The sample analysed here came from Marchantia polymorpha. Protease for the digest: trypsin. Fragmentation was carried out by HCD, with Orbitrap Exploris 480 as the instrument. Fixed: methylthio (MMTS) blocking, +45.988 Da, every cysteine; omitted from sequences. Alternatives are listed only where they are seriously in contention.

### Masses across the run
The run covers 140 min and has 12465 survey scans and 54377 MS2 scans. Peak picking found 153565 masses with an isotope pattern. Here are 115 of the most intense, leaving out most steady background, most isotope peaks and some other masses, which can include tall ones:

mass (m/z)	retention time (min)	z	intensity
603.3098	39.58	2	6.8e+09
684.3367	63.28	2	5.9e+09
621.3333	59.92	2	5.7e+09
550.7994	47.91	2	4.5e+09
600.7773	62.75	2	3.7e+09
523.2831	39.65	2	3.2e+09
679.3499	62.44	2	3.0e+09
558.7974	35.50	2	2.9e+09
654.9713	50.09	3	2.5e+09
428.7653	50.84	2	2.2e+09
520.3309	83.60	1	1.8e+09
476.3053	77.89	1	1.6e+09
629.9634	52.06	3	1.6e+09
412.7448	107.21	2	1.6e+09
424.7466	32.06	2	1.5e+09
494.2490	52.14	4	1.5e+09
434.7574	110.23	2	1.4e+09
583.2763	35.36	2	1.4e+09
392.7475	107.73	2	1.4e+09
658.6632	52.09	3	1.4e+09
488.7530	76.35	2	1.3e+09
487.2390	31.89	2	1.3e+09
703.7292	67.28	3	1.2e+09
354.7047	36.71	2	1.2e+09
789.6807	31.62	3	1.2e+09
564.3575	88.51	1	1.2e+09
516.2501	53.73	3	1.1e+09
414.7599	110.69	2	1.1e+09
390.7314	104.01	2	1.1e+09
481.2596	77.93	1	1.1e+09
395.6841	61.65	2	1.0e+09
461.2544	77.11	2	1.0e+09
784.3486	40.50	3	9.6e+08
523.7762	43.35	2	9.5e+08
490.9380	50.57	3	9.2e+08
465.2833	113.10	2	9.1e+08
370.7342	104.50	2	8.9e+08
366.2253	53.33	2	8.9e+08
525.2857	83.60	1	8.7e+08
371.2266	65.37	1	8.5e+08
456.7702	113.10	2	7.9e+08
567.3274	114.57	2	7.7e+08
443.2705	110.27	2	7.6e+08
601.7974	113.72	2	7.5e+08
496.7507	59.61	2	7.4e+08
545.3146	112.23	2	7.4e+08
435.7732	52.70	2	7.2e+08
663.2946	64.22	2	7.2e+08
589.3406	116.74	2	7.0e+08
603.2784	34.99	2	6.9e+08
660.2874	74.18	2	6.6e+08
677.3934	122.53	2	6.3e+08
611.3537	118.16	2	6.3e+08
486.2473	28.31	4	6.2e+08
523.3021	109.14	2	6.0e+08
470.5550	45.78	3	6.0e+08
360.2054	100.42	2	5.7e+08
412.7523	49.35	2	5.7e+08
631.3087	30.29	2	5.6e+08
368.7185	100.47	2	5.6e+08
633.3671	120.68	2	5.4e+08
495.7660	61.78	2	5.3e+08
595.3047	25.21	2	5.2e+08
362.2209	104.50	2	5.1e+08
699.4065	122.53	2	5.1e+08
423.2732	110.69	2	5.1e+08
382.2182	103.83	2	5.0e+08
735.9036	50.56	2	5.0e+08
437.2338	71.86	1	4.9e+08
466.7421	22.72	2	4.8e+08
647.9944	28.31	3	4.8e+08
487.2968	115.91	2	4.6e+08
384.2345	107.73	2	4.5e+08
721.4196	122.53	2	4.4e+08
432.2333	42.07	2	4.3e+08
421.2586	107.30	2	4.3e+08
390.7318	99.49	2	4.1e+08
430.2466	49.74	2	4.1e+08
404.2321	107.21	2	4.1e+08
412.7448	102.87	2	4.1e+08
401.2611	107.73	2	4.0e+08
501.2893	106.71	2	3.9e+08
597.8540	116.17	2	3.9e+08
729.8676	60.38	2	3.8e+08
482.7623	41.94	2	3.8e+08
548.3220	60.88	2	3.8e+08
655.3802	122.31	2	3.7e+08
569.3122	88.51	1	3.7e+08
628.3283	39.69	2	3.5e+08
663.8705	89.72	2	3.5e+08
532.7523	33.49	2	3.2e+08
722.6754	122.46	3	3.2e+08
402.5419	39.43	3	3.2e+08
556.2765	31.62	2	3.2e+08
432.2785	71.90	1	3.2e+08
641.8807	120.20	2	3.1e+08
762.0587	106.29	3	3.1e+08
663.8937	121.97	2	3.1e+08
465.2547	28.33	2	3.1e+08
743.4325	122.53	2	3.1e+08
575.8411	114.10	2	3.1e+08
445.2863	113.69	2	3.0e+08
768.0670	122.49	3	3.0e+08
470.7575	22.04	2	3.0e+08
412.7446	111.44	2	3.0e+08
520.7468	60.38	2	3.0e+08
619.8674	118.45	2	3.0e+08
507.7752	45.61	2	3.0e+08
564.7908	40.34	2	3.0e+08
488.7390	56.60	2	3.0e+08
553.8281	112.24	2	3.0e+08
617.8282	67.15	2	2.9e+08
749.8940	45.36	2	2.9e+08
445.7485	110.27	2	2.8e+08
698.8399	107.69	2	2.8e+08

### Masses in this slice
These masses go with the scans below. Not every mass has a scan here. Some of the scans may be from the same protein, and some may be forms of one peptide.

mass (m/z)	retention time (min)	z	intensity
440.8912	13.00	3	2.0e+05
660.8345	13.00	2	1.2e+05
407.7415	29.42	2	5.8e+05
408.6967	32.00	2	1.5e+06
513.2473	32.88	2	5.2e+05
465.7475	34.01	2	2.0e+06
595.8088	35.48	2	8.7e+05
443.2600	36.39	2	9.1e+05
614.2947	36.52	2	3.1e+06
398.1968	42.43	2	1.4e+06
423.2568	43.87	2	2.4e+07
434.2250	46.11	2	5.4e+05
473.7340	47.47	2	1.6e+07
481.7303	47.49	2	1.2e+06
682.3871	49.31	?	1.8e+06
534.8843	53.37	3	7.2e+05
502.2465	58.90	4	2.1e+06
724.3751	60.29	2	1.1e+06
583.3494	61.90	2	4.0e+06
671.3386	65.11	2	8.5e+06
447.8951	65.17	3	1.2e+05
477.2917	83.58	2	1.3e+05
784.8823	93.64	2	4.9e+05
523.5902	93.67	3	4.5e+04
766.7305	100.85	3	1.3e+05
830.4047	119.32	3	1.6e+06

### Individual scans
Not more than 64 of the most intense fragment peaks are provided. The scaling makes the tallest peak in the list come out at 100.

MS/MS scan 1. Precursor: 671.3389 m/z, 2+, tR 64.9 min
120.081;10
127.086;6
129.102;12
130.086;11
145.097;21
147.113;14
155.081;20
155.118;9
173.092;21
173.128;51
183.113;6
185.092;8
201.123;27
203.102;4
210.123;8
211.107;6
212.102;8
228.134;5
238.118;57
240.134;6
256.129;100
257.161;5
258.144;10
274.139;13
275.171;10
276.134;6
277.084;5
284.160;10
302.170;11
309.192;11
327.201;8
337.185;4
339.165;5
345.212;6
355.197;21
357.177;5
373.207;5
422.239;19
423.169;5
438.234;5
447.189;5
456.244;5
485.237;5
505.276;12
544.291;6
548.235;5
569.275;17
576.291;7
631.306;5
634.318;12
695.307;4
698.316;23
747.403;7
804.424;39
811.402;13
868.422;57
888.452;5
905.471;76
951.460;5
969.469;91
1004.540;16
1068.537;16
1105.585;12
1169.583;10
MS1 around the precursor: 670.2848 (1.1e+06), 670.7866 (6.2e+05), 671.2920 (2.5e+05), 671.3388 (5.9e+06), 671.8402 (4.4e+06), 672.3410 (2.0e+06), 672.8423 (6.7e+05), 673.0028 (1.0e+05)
Fragment assignments:
147.113	y_1
275.171	y_2
422.239	y_3
569.275	y_4
698.316	y_5
811.402	y_6
868.422	y_7
969.469	y_8
485.237	y_8^2+
1068.537	y_9
1169.583	y_10
173.092	b_2
274.139	b_3
373.207	b_4
129.102	y_1-H2O
130.086	y_1-NH3
257.161	y_2-H2O
258.144	y_2-NH3
505.276	y_4-CH4SO
634.318	y_5-CH4SO
747.403	y_6-CH4SO
804.424	y_7-CH4SO
905.471	y_8-CH4SO
951.460	y_8-H2O
1004.540	y_9-CH4SO
1105.585	y_10-CH4SO
576.291	y_10-H2O^2+
155.081	b_2-H2O
256.129	b_3-H2O
355.197	b_4-H2O
456.244	b_5-H2O
145.097	a_2
345.212	a_4
173.128	int TV-CO
183.113	int TV-H2O
185.092	int TT-H2O
201.123	int TV
203.102	int TT
276.134	int FQ
277.084	int EM[Oxidation]
284.160	int TTV-H2O
302.170	int TTV
423.169	int M[Oxidation]FQ
447.189	int GLEM[Oxidation]
120.081	imm. F
Proposed sequence: ATTVTGLEM[Oxidation]FQK
Chance of being right: 99%
Source protein: Elongation factor Tu (AXG93_1052s1180, A0A176VVX8)

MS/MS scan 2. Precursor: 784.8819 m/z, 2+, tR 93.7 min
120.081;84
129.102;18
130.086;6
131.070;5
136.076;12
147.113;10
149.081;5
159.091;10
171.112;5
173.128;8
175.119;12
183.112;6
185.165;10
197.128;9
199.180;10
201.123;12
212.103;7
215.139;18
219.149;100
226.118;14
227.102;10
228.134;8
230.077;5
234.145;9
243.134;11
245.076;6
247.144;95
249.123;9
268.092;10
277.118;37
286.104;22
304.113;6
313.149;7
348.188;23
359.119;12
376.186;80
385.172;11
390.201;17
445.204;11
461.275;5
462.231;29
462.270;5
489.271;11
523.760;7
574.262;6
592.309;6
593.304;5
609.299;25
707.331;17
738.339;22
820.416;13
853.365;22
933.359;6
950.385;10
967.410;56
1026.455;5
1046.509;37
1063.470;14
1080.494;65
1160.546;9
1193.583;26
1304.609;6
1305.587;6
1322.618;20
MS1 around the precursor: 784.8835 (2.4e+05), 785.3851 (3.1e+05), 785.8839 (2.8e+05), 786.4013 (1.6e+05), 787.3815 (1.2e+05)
Fragment assignments:
147.113	y_1
234.145	y_2
348.188	y_3
462.231	y_4
609.299	y_5
738.339	y_6
853.365	y_7
967.410	y_8
1080.494	y_9
1193.583	y_10
1322.618	y_11
247.144	b_2
376.186	b_3
489.271	b_4
129.102	y_1-H2O
130.086	y_1-NH3
445.204	y_4-NH3
950.385	y_8-NH3
1063.470	y_9-NH3
1304.609	y_11-H2O
1305.587	y_11-NH3
219.149	a_2
461.275	a_4
215.139	int EI-CO
228.134	int LN
230.077	int ND
243.134	int EI
245.076	int DE
249.123	int FE-CO
277.118	int FE
359.119	int NDE
390.201	int FEI
120.081	imm. F
Proposed sequence: VFEILNDEFNNSK
Chance of being right: 99%
Source protein: 2-oxoglutarate dehydrogenase, mitochondrial (AXG93_4188s1010, A0A176WDE6)

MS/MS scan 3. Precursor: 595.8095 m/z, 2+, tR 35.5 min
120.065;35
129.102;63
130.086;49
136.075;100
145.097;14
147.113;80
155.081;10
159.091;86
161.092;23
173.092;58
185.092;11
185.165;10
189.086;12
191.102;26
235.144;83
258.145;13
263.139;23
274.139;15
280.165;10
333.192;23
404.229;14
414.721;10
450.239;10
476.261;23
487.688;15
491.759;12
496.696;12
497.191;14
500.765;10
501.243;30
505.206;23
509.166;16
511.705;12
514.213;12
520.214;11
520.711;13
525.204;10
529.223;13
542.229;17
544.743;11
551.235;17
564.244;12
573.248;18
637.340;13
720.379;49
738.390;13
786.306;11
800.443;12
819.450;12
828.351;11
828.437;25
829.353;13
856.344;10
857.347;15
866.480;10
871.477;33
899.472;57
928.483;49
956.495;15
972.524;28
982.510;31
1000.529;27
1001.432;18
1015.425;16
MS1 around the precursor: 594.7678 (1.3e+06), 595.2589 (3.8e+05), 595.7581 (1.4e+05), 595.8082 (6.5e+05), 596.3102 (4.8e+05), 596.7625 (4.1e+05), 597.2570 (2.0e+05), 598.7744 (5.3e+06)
Fragment assignments:
120.065	y_1
191.102	y_2
928.483	y_10
263.139	b_2
476.261	b_4
828.437	b_8
414.721	b_8^2+
899.472	b_9
450.239	b_9^2+
1000.529	b_10
500.765	b_10^2+
173.092	y_2-H2O
274.139	y_3-H2O
982.510	b_10-H2O
491.759	b_10-H2O^2+
235.144	a_2
800.443	a_8
871.477	a_9
972.524	a_10
185.092	int PS
136.075	imm. Y
Proposed sequence: YVGRPPSAATAT
Chance of being right: 99%
Source protein: 2-oxoglutarate dehydrogenase, mitochondrial (AXG93_4188s1010, A0A176WDE6)

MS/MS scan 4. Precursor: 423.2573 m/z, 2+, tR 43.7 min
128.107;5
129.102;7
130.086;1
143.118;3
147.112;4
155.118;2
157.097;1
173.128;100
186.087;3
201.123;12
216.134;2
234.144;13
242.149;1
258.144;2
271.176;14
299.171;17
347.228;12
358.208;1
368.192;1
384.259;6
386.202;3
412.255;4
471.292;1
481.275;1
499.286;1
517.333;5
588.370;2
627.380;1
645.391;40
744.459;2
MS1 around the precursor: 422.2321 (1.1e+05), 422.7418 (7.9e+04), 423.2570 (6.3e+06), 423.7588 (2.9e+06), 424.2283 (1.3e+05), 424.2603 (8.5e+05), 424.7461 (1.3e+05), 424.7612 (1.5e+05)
Fragment assignments:
147.112	y_1
234.144	y_2
347.228	y_3
517.333	y_5
588.370	y_6
645.391	y_7
744.459	y_8
201.123	b_2
258.144	b_3
386.202	b_5
499.286	b_6
129.102	y_1-H2O
130.086	y_1-NH3
216.134	y_2-H2O
627.380	y_7-H2O
368.192	b_5-H2O
481.275	b_6-H2O
173.128	a_2
358.208	a_5
471.292	a_6
157.097	int VG
186.087	int GAG
242.149	int AGI
299.171	int GAGI
Proposed sequence: TVGAGIISK
Chance of being right: 99%
Source protein: Elongation factor Tu (AXG93_1052s1180, A0A176VVX8)

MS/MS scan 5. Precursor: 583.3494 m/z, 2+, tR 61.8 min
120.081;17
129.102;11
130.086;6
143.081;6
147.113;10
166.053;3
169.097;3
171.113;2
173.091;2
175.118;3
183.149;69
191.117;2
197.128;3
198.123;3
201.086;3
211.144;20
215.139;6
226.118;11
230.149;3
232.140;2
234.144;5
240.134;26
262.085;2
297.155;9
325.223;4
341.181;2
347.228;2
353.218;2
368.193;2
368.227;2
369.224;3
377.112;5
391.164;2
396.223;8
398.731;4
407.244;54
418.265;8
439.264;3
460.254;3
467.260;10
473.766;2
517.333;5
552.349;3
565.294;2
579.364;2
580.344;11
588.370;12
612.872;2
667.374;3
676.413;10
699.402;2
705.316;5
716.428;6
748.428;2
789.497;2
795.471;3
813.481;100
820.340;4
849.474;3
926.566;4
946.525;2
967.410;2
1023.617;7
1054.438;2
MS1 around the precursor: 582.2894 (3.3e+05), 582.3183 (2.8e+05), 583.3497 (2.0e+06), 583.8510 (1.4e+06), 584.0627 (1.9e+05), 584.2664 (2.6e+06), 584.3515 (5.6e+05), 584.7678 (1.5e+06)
Fragment assignments:
147.113	y_1
234.144	y_2
347.228	y_3
418.265	y_4
517.333	y_5
588.370	y_6
716.428	y_7
813.481	y_8
407.244	y_8^2+
926.566	y_9
1023.617	y_10
143.081	b_2
240.134	b_3
353.218	b_4
748.428	b_8
129.102	y_1-H2O
130.086	y_1-NH3
699.402	y_7-NH3
795.471	y_8-H2O
398.731	y_8-NH3^2+
325.223	a_4
169.097	int AP
171.113	int AV
183.149	int PI-CO
198.123	int PQ-CO
211.144	int PI
226.118	int PQ
297.155	int PQA
396.223	int PQAV
467.260	int PQAVA
580.344	int PQAVAL
Proposed sequence: AAPIPQAVALSK
Chance of being right: 99%
Source protein: 2-oxoglutarate dehydrogenase, mitochondrial (AXG93_4188s1010, A0A176WDE6)

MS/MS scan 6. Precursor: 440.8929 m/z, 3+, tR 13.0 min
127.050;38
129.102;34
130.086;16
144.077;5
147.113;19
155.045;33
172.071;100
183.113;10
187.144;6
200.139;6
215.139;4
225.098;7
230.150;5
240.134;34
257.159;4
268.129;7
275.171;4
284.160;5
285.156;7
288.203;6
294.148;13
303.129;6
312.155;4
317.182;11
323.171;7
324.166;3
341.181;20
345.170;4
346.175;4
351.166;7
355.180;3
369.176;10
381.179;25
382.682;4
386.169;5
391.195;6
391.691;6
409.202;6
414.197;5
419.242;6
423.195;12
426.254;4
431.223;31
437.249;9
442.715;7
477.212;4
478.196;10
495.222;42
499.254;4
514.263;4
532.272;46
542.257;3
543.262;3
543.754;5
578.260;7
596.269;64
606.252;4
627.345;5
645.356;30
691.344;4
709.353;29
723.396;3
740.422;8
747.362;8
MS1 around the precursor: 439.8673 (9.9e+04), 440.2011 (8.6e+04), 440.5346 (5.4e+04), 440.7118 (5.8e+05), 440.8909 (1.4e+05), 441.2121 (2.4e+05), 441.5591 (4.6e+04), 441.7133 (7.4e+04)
Fragment assignments:
147.113	y_1
275.171	y_3
747.362	y_7
442.715	y_8^2+
499.254	y_9^2+
225.098	b_2
324.166	b_3
437.249	b_4
345.170	b_6^2+
409.202	b_7^2+
129.102	y_1-H2O
130.086	y_1-NH3
200.139	y_2-H2O
257.159	y_3-H2O
419.242	b_4-H2O
543.262	b_10-H2O^2+
543.754	b_10-NH3^2+
Proposed sequence: HSVLHDQQTGAK
Chance of being right: 90%
Source protein: 2-oxoglutarate dehydrogenase, mitochondrial (AXG93_4188s1010, A0A176WDE6)
Likely also present: GNLTNSM[Oxidation]K (2+), giving b_2 172.071, b_3 285.156, y_2 294.148, y_3 381.179, y_4 495.222, y_5 596.269, y_6 709.353

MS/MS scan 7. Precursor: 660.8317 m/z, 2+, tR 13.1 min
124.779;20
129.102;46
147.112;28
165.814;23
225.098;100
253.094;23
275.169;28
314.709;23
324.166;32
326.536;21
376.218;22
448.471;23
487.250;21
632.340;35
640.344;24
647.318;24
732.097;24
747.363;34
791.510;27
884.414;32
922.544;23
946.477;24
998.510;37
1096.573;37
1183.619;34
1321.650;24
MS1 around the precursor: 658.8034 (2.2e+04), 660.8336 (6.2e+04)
The same neutral mass as scan 6, at another charge and at about the same time. Shared peaks include scan 6's b_2, b_3, y_1, y_3 and y_7.
Fragment assignments:
147.112	y_1
275.169	y_3
376.218	y_4
632.340	y_6
747.363	y_7
884.414	y_8
1096.573	y_10
225.098	b_2
324.166	b_3
129.102	y_1-H2O
487.250	y_5-NH3
253.094	int HD
Proposed sequence: HSVLHDQQTGAK
Chance of being right: 99%
Source protein: 2-oxoglutarate dehydrogenase, mitochondrial (AXG93_4188s1010, A0A176WDE6)

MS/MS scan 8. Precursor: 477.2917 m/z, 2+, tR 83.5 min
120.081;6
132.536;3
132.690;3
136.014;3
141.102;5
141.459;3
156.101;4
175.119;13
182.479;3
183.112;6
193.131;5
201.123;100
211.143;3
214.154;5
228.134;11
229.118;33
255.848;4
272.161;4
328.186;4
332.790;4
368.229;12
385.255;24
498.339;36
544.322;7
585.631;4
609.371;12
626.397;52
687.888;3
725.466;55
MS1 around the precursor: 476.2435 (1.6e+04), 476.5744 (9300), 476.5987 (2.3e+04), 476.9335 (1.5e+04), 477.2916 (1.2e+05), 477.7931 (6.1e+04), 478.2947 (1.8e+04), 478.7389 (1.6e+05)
Fragment assignments:
175.119	y_1
385.255	y_3
498.339	y_4
626.397	y_5
725.466	y_6
229.118	b_2
328.186	b_3
368.229	y_3-NH3
609.371	y_5-NH3
201.123	a_2
211.143	int LP
228.134	int VQ
Proposed sequence: DIVQLPLR
Chance of being right: 99%
Source protein: 2'-phosphotransferase (AXG93_1112s1370, A0A176WAP8)

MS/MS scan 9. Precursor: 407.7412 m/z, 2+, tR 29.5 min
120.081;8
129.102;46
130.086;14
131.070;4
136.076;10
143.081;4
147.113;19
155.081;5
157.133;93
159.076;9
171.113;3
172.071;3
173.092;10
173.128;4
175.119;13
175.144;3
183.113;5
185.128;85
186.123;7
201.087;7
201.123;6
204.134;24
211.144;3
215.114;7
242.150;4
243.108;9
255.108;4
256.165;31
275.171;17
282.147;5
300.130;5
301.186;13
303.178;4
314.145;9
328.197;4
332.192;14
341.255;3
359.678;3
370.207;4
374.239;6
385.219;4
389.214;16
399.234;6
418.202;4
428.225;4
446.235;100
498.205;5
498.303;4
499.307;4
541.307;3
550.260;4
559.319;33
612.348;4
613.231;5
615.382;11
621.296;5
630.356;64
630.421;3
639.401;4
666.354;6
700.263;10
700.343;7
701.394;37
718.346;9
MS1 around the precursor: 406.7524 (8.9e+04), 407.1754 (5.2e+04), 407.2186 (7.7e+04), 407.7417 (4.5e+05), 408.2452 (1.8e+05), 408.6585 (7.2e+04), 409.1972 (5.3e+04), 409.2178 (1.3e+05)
Fragment assignments:
147.113	y_1
204.134	y_2
275.171	y_3
332.192	y_4
389.214	y_5
446.235	y_6
559.319	y_7
630.356	y_8
701.394	y_9
185.128	b_2
256.165	b_3
129.102	y_1-H2O
130.086	y_1-NH3
186.123	y_2-H2O
157.133	a_2
143.081	int AA
171.113	int IG
172.071	int GGG
242.150	int AIG
243.108	int GGGA
Proposed sequence: LAAIGGGAGK
Chance of being right: 99%
Source protein: Elongation factor Tu (AXG93_1052s1180, A0A176VVX8)

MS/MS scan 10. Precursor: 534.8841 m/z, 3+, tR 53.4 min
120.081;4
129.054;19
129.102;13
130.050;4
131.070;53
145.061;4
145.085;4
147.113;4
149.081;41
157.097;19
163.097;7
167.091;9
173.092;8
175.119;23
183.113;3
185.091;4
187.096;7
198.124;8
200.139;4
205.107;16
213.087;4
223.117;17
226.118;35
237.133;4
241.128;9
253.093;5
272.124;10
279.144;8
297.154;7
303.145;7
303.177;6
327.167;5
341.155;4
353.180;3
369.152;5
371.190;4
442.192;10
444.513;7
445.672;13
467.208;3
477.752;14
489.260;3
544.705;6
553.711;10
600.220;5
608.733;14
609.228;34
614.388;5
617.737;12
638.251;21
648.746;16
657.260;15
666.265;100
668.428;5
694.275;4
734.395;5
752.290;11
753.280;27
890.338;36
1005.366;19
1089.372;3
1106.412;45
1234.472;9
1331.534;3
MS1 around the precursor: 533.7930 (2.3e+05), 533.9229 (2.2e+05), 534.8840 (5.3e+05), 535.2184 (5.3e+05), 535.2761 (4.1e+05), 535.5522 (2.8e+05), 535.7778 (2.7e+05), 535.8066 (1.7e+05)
Fragment assignments:
175.119	y_1
303.177	y_2
489.260	y_3
638.251	y_4
753.280	y_5
890.338	y_6
445.672	y_6^2+
1005.366	y_7
1106.412	y_8
553.711	y_8^2+
1234.472	y_9
617.737	y_9^2+
1331.534	y_10
666.265	y_10^2+
444.513	y_10^3+
752.290	y_12^2+
157.097	b_2
272.124	b_3
544.705	y_8-H2O^2+
608.733	y_9-H2O^2+
609.228	y_9-NH3^2+
657.260	y_10-H2O^2+
129.102	a_2
185.091	int DP-CO
198.124	int PQ-CO
213.087	int DP
226.118	int PQ
253.093	int DH
327.167	int PQT
442.192	int DPQT
694.275	int PQTDHD
Proposed sequence: VGDPQTDHDCWQR
Chance of being right: 99%
Source protein: Endoglucanase (AXG93_4751s1130, A0A176VE45)

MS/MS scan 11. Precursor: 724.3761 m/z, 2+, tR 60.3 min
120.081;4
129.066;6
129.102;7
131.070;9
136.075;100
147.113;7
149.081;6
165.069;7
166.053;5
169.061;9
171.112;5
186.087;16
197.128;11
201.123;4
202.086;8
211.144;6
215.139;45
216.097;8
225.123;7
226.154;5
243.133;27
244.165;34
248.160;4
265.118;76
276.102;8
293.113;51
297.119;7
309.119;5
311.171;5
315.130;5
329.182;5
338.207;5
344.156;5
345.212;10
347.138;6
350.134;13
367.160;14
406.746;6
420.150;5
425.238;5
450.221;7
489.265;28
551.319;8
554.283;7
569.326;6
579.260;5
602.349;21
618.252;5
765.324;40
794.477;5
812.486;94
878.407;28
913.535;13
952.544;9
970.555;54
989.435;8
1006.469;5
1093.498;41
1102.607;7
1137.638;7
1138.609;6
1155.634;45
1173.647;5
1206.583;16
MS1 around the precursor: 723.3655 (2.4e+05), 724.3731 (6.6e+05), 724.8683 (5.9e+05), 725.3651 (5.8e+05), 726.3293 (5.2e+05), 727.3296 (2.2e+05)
Fragment assignments:
147.113	y_1
244.165	y_2
345.212	y_3
489.265	y_5
602.349	y_6
812.486	y_8
406.746	y_8^2+
913.535	y_9
970.555	y_10
1155.634	y_12
293.113	b_2
350.134	b_3
129.102	y_1-H2O
226.154	y_2-H2O
794.477	y_8-H2O
952.544	y_10-H2O
1138.609	y_12-NH3
618.252	b_6-H2O
265.118	a_2
171.112	int LG
186.087	int GQ
211.144	int PL
297.119	int EGQ-H2O
315.130	int EGQ
344.156	int GQGT
569.326	int PLLGST
136.075	imm. Y
Proposed sequence: YEGQGTPLLGSTPK
Chance of being right: 99%
Source protein: glutathione transferase (AXG93_2587s1640, A0A176WQR5)

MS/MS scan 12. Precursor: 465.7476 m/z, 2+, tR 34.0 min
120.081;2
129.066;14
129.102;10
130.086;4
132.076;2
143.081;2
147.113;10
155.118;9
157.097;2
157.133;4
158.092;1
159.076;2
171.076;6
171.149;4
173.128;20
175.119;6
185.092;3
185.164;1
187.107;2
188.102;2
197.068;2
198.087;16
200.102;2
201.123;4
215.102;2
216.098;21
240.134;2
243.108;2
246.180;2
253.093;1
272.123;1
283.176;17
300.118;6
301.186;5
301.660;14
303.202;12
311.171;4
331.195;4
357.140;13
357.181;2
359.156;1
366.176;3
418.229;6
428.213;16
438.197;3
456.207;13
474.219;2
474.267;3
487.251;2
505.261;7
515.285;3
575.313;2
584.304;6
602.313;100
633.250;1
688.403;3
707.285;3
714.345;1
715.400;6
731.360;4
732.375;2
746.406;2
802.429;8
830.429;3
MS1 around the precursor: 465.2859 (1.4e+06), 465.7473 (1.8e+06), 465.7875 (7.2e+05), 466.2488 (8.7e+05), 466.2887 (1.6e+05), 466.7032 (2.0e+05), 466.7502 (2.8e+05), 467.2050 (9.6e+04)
Fragment assignments:
147.113	y_1
246.180	y_2
303.202	y_3
418.229	y_4
505.261	y_5
602.313	y_6
301.660	y_6^2+
715.400	y_7
802.429	y_8
129.066	b_2
216.098	b_3
129.102	y_1-H2O
130.086	y_1-NH3
487.251	y_5-H2O
584.304	y_6-H2O
198.087	b_3-H2O
311.171	b_4-H2O
188.102	a_3
157.097	int GV
159.076	int AS
173.128	int SI-CO
185.092	int PS
201.123	int SI
272.123	int DGV
300.118	int PSD
357.140	int PSDG
359.156	int SDGV
456.207	int PSDGV
Proposed sequence: GASIPSDGVK
Chance of being right: 99%
Source protein: Endoglucanase (AXG93_4751s1130, A0A176VE45)

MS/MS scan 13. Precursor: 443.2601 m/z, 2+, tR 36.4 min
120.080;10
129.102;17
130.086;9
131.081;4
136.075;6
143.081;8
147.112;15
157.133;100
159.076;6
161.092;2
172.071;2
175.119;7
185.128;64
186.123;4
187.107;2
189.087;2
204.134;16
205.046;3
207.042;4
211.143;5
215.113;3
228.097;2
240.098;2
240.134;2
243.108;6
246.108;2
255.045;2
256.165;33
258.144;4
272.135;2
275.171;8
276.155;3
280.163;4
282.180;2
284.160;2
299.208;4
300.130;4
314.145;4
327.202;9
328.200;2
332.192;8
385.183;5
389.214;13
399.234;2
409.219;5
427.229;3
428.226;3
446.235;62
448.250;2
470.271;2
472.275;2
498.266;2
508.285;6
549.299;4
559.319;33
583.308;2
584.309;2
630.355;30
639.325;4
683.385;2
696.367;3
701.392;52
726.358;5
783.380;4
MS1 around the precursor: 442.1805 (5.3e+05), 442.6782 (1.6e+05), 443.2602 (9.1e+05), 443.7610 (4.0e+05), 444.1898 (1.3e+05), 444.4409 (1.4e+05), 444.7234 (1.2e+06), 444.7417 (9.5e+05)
Relative to scan 9, the neutral mass is about 71.04 Da heavier. Recurring here: scan 9's y_2, y_3, y_4, y_5, y_6, y_7, y_8 and y_9. Shifted by that mass: scan 9's b_2 to 256.165 (b_3 here), b_3 to 327.202 (b_4 here).
Fragment assignments:
147.112	y_1
204.134	y_2
275.171	y_3
332.192	y_4
389.214	y_5
446.235	y_6
559.319	y_7
280.163	y_7^2+
630.355	y_8
701.392	y_9
185.128	b_2
256.165	b_3
327.202	b_4
129.102	y_1-H2O
130.086	y_1-NH3
186.123	y_2-H2O
187.107	y_2-NH3
258.144	y_3-NH3
157.133	a_2
299.208	a_4
143.081	int AA
172.071	int GGG
243.108	int GGGA
Proposed sequence: ALAAIGGGAGK
Chance of being right: 99%
Source protein: Elongation factor Tu (AXG93_1052s1180, A0A176VVX8)

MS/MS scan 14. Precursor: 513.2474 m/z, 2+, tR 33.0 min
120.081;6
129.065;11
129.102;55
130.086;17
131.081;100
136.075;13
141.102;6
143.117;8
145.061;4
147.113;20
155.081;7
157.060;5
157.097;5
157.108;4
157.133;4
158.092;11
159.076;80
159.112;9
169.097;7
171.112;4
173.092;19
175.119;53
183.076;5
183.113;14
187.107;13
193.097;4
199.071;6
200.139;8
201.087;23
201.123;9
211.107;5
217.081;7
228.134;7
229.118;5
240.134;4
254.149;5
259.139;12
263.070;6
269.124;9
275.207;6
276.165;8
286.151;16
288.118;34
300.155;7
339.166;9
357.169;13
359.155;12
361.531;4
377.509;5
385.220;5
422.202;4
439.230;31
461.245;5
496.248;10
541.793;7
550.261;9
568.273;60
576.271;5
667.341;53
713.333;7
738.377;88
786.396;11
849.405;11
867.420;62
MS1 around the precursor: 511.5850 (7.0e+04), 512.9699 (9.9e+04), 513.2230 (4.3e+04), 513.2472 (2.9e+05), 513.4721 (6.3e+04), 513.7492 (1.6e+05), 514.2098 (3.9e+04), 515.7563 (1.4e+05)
Fragment assignments:
175.119	y_1
276.165	y_2
439.230	y_3
568.273	y_4
667.341	y_5
738.377	y_6
867.420	y_7
159.076	b_2
288.118	b_3
359.155	b_4
157.108	y_1-H2O
158.092	y_1-NH3
259.139	y_2-NH3
422.202	y_3-NH3
550.261	y_4-H2O
849.405	y_7-H2O
131.081	a_2
143.117	int AV-CO
171.112	int AV
173.092	int AE-CO
183.076	int AE-H2O
201.087	int AE
201.123	int VE-CO
211.107	int VE-H2O
229.118	int VE
300.155	int EAV
136.075	imm. Y
Proposed sequence: SAEAVEYTR
Chance of being right: 99%
Source protein: LUC7 related protein (AXG93_1593s1140, A0A176WNV6)

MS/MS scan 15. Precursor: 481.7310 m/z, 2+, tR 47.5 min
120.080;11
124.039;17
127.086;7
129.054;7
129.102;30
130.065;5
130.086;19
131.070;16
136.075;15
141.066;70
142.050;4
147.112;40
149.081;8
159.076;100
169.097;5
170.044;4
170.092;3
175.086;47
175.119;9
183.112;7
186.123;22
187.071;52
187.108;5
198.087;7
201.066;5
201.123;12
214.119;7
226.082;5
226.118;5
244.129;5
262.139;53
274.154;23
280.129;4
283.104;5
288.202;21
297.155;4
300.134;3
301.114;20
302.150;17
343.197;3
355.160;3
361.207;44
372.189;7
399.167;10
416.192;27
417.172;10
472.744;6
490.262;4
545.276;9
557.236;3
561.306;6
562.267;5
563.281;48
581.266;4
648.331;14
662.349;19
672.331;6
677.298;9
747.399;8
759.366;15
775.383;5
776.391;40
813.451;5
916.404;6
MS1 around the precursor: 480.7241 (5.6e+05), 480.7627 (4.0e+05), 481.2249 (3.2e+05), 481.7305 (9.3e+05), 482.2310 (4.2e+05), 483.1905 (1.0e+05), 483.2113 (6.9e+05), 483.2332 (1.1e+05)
Fragment assignments:
147.112	y_1
262.139	y_2
361.207	y_3
563.281	y_4
662.349	y_5
776.391	y_6
187.071	b_2
301.114	b_3
129.102	y_1-H2O
130.086	y_1-NH3
244.129	y_2-H2O
343.197	y_3-H2O
545.276	y_4-H2O
759.366	y_6-NH3
283.104	b_3-H2O
159.076	a_2
186.123	int NV-CO
214.119	int NV
274.154	int VW[Oxidation]-CO
302.150	int VW[Oxidation]
416.192	int NVW[Oxidation]
Proposed sequence: GENVW[Oxidation]VDK
Chance of being right: 90%
Source protein: Elongation factor Tu (AXG93_1052s1180, A0A176VVX8)

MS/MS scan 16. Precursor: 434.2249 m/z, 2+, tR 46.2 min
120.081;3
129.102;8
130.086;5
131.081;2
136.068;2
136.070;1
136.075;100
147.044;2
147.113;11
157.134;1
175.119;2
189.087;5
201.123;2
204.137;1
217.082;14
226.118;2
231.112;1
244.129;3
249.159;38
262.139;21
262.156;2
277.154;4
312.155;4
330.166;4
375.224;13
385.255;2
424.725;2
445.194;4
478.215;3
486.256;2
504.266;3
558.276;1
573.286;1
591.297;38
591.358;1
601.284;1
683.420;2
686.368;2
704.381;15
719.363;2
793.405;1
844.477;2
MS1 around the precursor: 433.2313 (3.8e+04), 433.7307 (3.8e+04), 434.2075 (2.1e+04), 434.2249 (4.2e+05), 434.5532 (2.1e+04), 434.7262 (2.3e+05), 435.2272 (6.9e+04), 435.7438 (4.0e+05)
Fragment assignments:
147.113	y_1
262.139	y_2
375.224	y_3
504.266	y_4
591.297	y_5
704.381	y_6
277.154	b_2
129.102	y_1-H2O
130.086	y_1-NH3
244.129	y_2-H2O
486.256	y_4-H2O
573.286	y_5-H2O
686.368	y_6-H2O
249.159	a_2
189.087	int SE-CO
201.123	int LS
217.082	int SE
312.155	int LSE-H2O
330.166	int LSE
445.194	int SELD
136.075	imm. Y
Proposed sequence: YLSELDK
Chance of being right: 99%
Source protein: DUF639 domain-containing protein (Mp_5g20450, A0AAF6BKE5)

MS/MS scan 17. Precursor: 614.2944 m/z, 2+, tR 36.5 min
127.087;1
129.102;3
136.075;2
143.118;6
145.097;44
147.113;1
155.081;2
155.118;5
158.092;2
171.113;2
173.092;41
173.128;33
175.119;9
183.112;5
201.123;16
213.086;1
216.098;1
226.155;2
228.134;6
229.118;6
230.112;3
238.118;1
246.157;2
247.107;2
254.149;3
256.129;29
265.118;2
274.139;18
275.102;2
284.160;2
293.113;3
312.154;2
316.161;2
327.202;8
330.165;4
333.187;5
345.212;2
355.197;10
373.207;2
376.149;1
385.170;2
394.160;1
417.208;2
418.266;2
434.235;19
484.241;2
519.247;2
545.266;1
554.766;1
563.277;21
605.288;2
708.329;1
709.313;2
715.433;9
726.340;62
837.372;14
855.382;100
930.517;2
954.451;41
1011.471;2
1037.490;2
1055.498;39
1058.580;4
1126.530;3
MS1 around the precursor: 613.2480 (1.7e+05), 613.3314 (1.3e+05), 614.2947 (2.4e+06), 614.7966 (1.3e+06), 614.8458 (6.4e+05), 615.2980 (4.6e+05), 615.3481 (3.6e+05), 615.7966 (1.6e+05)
Fragment assignments:
175.119	y_1
246.157	y_2
333.187	y_3
434.235	y_4
563.277	y_5
726.340	y_6
855.382	y_7
954.451	y_8
1055.498	y_9
1126.530	y_10
173.092	b_2
274.139	b_3
373.207	b_4
158.092	y_1-NH3
316.161	y_3-NH3
417.208	y_4-NH3
545.266	y_5-H2O
708.329	y_6-H2O
709.313	y_6-NH3
837.372	y_7-H2O
1037.490	y_9-H2O
519.247	y_9-H2O^2+
554.766	y_10-H2O^2+
155.081	b_2-H2O
256.129	b_3-H2O
355.197	b_4-H2O
484.241	b_5-H2O
145.097	a_2
345.212	a_4
605.288	parent-H2O^2+
173.128	int TV-CO
183.112	int TV-H2O
201.123	int TV
229.118	int VE
265.118	int EY-CO
275.102	int EY-H2O
293.113	int EY
312.154	int TVE-H2O
330.165	int TVE
376.149	int YET-H2O
394.160	int YET
136.075	imm. Y
Proposed sequence: TATVEYETSAR
Chance of being right: 99%
Source protein: Elongation factor Tu (AXG93_1052s1180, A0A176VVX8)

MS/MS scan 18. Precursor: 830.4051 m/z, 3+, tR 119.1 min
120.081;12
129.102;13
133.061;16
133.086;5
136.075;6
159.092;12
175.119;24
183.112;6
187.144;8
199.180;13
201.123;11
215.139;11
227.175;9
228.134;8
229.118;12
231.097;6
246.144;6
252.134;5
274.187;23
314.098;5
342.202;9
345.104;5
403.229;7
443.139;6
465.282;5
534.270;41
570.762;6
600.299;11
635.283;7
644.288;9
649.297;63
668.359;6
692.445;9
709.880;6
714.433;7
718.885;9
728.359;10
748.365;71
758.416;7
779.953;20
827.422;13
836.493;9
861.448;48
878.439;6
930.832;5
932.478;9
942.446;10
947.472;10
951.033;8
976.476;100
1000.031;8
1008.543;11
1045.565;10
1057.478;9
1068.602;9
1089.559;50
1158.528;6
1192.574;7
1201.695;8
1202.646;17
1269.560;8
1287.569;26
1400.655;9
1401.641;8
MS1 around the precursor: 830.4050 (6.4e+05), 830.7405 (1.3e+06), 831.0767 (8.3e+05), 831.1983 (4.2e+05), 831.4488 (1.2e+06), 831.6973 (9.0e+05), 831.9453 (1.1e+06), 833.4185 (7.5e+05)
Fragment assignments:
175.119	y_1
274.187	y_2
403.229	y_3
534.270	y_4
649.297	y_5
748.365	y_6
861.448	y_7
976.476	y_8
1089.559	y_9
1202.646	y_10
228.134	b_2
600.299	b_5
728.359	b_6
827.422	b_7
942.446	b_8
1057.478	b_9
1158.528	b_10
1287.569	b_11
644.288	b_11^2+
1400.655	b_12
570.762	b_10-H2O^2+
1269.560	b_11-H2O
635.283	b_11-H2O^2+
199.180	int LL-CO
201.123	int LD-CO
227.175	int LL
229.118	int LD
231.097	int TE
342.202	int LLD
Proposed sequence: LNKEDQVDDTELLDLVDMEVR
Chance of being right: 99%
Source protein: Elongation factor Tu (AXG93_1052s1180, A0A176VVX8)

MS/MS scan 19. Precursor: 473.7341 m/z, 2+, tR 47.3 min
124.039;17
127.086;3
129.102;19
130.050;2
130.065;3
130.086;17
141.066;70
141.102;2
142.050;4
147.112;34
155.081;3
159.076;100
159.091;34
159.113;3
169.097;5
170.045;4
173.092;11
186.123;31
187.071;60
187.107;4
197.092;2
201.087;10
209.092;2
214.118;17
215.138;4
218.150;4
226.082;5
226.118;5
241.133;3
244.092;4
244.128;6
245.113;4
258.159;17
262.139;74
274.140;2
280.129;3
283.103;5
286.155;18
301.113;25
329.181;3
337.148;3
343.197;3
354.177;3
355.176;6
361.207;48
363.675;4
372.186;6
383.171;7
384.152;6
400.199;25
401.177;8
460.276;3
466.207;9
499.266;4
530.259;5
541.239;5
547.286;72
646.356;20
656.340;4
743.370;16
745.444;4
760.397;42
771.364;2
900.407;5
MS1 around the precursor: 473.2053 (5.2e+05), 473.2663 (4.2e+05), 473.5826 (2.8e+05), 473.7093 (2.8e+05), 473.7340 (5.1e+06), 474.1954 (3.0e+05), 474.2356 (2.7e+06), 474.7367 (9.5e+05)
Relative to scan 15, this peptide measures about 15.99 Da lighter. The peaks in common include that scan's b_2, b_3, y_1, y_2 and y_3. Moved by the same mass: that scan's y_4 to 547.286, y_5 to 646.356, y_6 to 760.397.
Fragment assignments:
147.112	y_1
262.139	y_2
361.207	y_3
547.286	y_4
646.356	y_5
760.397	y_6
187.071	b_2
301.113	b_3
129.102	y_1-H2O
130.086	y_1-NH3
244.128	y_2-H2O
245.113	y_2-NH3
343.197	y_3-H2O
530.259	y_4-NH3
743.370	y_6-NH3
372.186	y_6-NH3^2+
283.103	b_3-H2O
159.076	a_2
186.123	int NV-CO
214.118	int NV
226.082	int EN-H2O
244.092	int EN
258.159	int VW-CO
286.155	int VW
400.199	int NVW
499.266	int NVWV
159.091	imm. W
Proposed sequence: GENVWVDK
Chance of being right: 99%
Source protein: Elongation factor Tu (AXG93_1052s1180, A0A176VVX8)

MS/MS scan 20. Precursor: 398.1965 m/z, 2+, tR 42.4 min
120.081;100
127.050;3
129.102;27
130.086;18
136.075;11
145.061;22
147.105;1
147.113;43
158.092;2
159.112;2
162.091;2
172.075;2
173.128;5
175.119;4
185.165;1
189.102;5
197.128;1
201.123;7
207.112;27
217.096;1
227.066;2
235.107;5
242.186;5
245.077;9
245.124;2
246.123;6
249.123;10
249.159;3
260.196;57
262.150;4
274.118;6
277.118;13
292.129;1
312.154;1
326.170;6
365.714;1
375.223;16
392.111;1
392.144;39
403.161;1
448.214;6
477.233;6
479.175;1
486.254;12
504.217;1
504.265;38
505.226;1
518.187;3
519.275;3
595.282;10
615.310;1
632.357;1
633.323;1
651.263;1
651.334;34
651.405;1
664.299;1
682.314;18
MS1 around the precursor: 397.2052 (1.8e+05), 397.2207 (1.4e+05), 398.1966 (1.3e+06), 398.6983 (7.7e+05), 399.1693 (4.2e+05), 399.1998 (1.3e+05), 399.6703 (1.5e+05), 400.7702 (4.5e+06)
Fragment assignments:
147.113	y_1
260.196	y_2
375.223	y_3
504.265	y_4
651.334	y_5
326.170	y_5^2+
145.061	b_2
292.129	b_3
129.102	y_1-H2O
130.086	y_1-NH3
242.186	y_2-H2O
486.254	y_4-H2O
633.323	y_5-H2O
127.050	b_2-H2O
274.118	b_3-H2O
403.161	b_4-H2O
518.187	b_5-H2O
207.112	int SF-CO
217.096	int SF-H2O
227.066	int ED-H2O
235.107	int SF
245.077	int ED
249.123	int FE-CO
277.118	int FE
392.144	int FED
479.175	int SFED
505.226	int FEDI
120.081	imm. F
Proposed sequence: GSFEDIK
Chance of being right: 99%
Source protein: 2-oxoglutarate dehydrogenase, mitochondrial (AXG93_4188s1010, A0A176WDE6)

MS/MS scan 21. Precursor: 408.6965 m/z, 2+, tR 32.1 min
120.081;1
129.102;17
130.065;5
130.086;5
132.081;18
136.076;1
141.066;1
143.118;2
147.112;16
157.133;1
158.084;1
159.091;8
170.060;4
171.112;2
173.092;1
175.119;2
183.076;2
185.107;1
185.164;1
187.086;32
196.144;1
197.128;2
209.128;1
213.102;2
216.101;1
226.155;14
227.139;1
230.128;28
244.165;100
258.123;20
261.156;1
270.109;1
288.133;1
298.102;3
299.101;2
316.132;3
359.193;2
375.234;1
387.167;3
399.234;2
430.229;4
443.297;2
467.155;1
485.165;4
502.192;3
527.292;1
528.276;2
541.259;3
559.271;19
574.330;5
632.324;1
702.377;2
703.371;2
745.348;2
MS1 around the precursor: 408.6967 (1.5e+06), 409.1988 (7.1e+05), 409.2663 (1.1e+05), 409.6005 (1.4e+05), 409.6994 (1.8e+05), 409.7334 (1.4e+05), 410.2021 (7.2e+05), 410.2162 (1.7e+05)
Fragment assignments:
147.112	y_1
244.165	y_2
359.193	y_3
430.229	y_4
559.271	y_5
745.348	y_6
258.123	b_2
387.167	b_3
129.102	y_1-H2O
130.086	y_1-NH3
226.155	y_2-H2O
227.139	y_2-NH3
541.259	y_5-H2O
230.128	a_2
502.192	int WEAD
159.091	imm. W
Proposed sequence: AWEADPK
Chance of being right: 99%
Source protein: 2-oxoglutarate dehydrogenase, mitochondrial (AXG93_4188s1010, A0A176WDE6)

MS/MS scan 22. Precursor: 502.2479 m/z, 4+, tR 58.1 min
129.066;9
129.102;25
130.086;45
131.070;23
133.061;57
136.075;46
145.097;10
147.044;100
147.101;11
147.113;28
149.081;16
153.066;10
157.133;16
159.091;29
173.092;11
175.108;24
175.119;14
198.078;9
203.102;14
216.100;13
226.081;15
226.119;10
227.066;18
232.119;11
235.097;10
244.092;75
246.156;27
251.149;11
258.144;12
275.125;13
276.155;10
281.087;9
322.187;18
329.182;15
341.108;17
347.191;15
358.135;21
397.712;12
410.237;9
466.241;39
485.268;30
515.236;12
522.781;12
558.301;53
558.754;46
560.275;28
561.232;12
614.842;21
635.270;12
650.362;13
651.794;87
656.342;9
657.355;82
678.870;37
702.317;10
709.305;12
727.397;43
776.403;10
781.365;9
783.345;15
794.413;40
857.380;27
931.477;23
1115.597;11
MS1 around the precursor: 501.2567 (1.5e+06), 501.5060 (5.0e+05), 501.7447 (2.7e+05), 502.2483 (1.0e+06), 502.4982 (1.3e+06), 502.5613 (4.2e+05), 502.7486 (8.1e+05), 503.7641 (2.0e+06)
Fragment assignments: none
Proposed sequence: not identified

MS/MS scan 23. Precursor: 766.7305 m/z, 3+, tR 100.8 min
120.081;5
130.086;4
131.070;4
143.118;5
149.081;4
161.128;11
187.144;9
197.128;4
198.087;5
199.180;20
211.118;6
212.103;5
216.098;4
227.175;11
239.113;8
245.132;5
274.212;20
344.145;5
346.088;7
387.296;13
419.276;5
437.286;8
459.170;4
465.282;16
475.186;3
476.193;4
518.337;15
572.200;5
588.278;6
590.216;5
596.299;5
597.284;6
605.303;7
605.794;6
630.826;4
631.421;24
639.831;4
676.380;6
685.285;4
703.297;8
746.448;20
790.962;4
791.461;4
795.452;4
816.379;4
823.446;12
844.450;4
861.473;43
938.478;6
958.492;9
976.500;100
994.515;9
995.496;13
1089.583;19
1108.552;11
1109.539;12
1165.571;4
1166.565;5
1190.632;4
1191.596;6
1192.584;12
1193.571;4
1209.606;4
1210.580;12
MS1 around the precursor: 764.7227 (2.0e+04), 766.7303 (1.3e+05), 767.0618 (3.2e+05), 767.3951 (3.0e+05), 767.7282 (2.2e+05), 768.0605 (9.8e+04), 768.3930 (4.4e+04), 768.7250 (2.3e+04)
Fragment assignments: none
Proposed sequence: unidentified

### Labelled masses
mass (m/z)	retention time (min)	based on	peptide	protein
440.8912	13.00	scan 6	HSVLHDQQTGAK	2-oxoglutarate dehydrogenase, mitochondrial (A0A176WDE6)
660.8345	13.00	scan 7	HSVLHDQQTGAK	2-oxoglutarate dehydrogenase, mitochondrial (A0A176WDE6)
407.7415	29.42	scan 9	LAAIGGGAGK	Elongation factor Tu (A0A176VVX8)
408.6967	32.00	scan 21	AWEADPK	2-oxoglutarate dehydrogenase, mitochondrial (A0A176WDE6)
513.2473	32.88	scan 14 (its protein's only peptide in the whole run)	SAEAVEYTR	LUC7 related protein (A0A176WNV6) (rests on one peptide)
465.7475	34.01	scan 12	GASIPSDGVK	Endoglucanase (A0A176VE45)
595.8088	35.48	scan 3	YVGRPPSAATAT	2-oxoglutarate dehydrogenase, mitochondrial (A0A176WDE6)
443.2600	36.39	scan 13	ALAAIGGGAGK	Elongation factor Tu (A0A176VVX8)
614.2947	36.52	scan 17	TATVEYETSAR	Elongation factor Tu (A0A176VVX8)
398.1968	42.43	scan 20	GSFEDIK	2-oxoglutarate dehydrogenase, mitochondrial (A0A176WDE6)
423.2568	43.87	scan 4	TVGAGIISK	Elongation factor Tu (A0A176VVX8)
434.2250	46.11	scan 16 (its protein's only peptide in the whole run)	YLSELDK	DUF639 domain-containing protein (A0AAF6BKE5) (rests on one peptide)
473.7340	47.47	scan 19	GENVWVDK	Elongation factor Tu (A0A176VVX8)
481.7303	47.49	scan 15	GENVW[Oxidation]VDK	Elongation factor Tu (A0A176VVX8)
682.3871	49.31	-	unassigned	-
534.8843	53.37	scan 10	VGDPQTDHDCWQR	Endoglucanase (A0A176VE45)
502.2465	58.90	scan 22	unassigned	-
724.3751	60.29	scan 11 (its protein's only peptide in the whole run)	YEGQGTPLLGSTPK	glutathione transferase (A0A176WQR5) (rests on one peptide)
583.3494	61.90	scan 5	AAPIPQAVALSK	2-oxoglutarate dehydrogenase, mitochondrial (A0A176WDE6)
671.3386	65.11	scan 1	ATTVTGLEM[Oxidation]FQK	Elongation factor Tu (A0A176VVX8)
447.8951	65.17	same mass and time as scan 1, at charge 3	ATTVTGLEM[Oxidation]FQK	Elongation factor Tu (A0A176VVX8)
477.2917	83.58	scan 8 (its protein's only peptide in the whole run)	DIVQLPLR	2'-phosphotransferase (A0A176WAP8) (rests on one peptide)
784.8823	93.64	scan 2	VFEILNDEFNNSK	2-oxoglutarate dehydrogenase, mitochondrial (A0A176WDE6)
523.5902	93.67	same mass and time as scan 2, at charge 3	VFEILNDEFNNSK	2-oxoglutarate dehydrogenase, mitochondrial (A0A176WDE6)
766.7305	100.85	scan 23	unassigned	-
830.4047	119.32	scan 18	LNKEDQVDDTELLDLVDMEVR	Elongation factor Tu (A0A176VVX8)

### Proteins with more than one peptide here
- Scans 1, 4, 9, 13, 15, 17, 18 and 19: 7 peptides of Elongation factor Tu (AXG93_1052s1180, A0A176VVX8). These scans cover residues 147-157, 177-187, 247-267, 303-310, 375-386 and 510-518 of its 521 residues.
- Scans 2, 3, 5, 6, 7, 20 and 21: 6 peptides of 2-oxoglutarate dehydrogenase, mitochondrial (AXG93_4188s1010, A0A176WDE6). These scans cover residues 69-80, 100-106, 570-582, 691-702 and 995-1013 of its 1049 residues.
- Scans 10 and 12: 2 peptides of Endoglucanase (AXG93_4751s1130, A0A176VE45). These scans cover residues 310-322 and 596-605 of its 680 residues.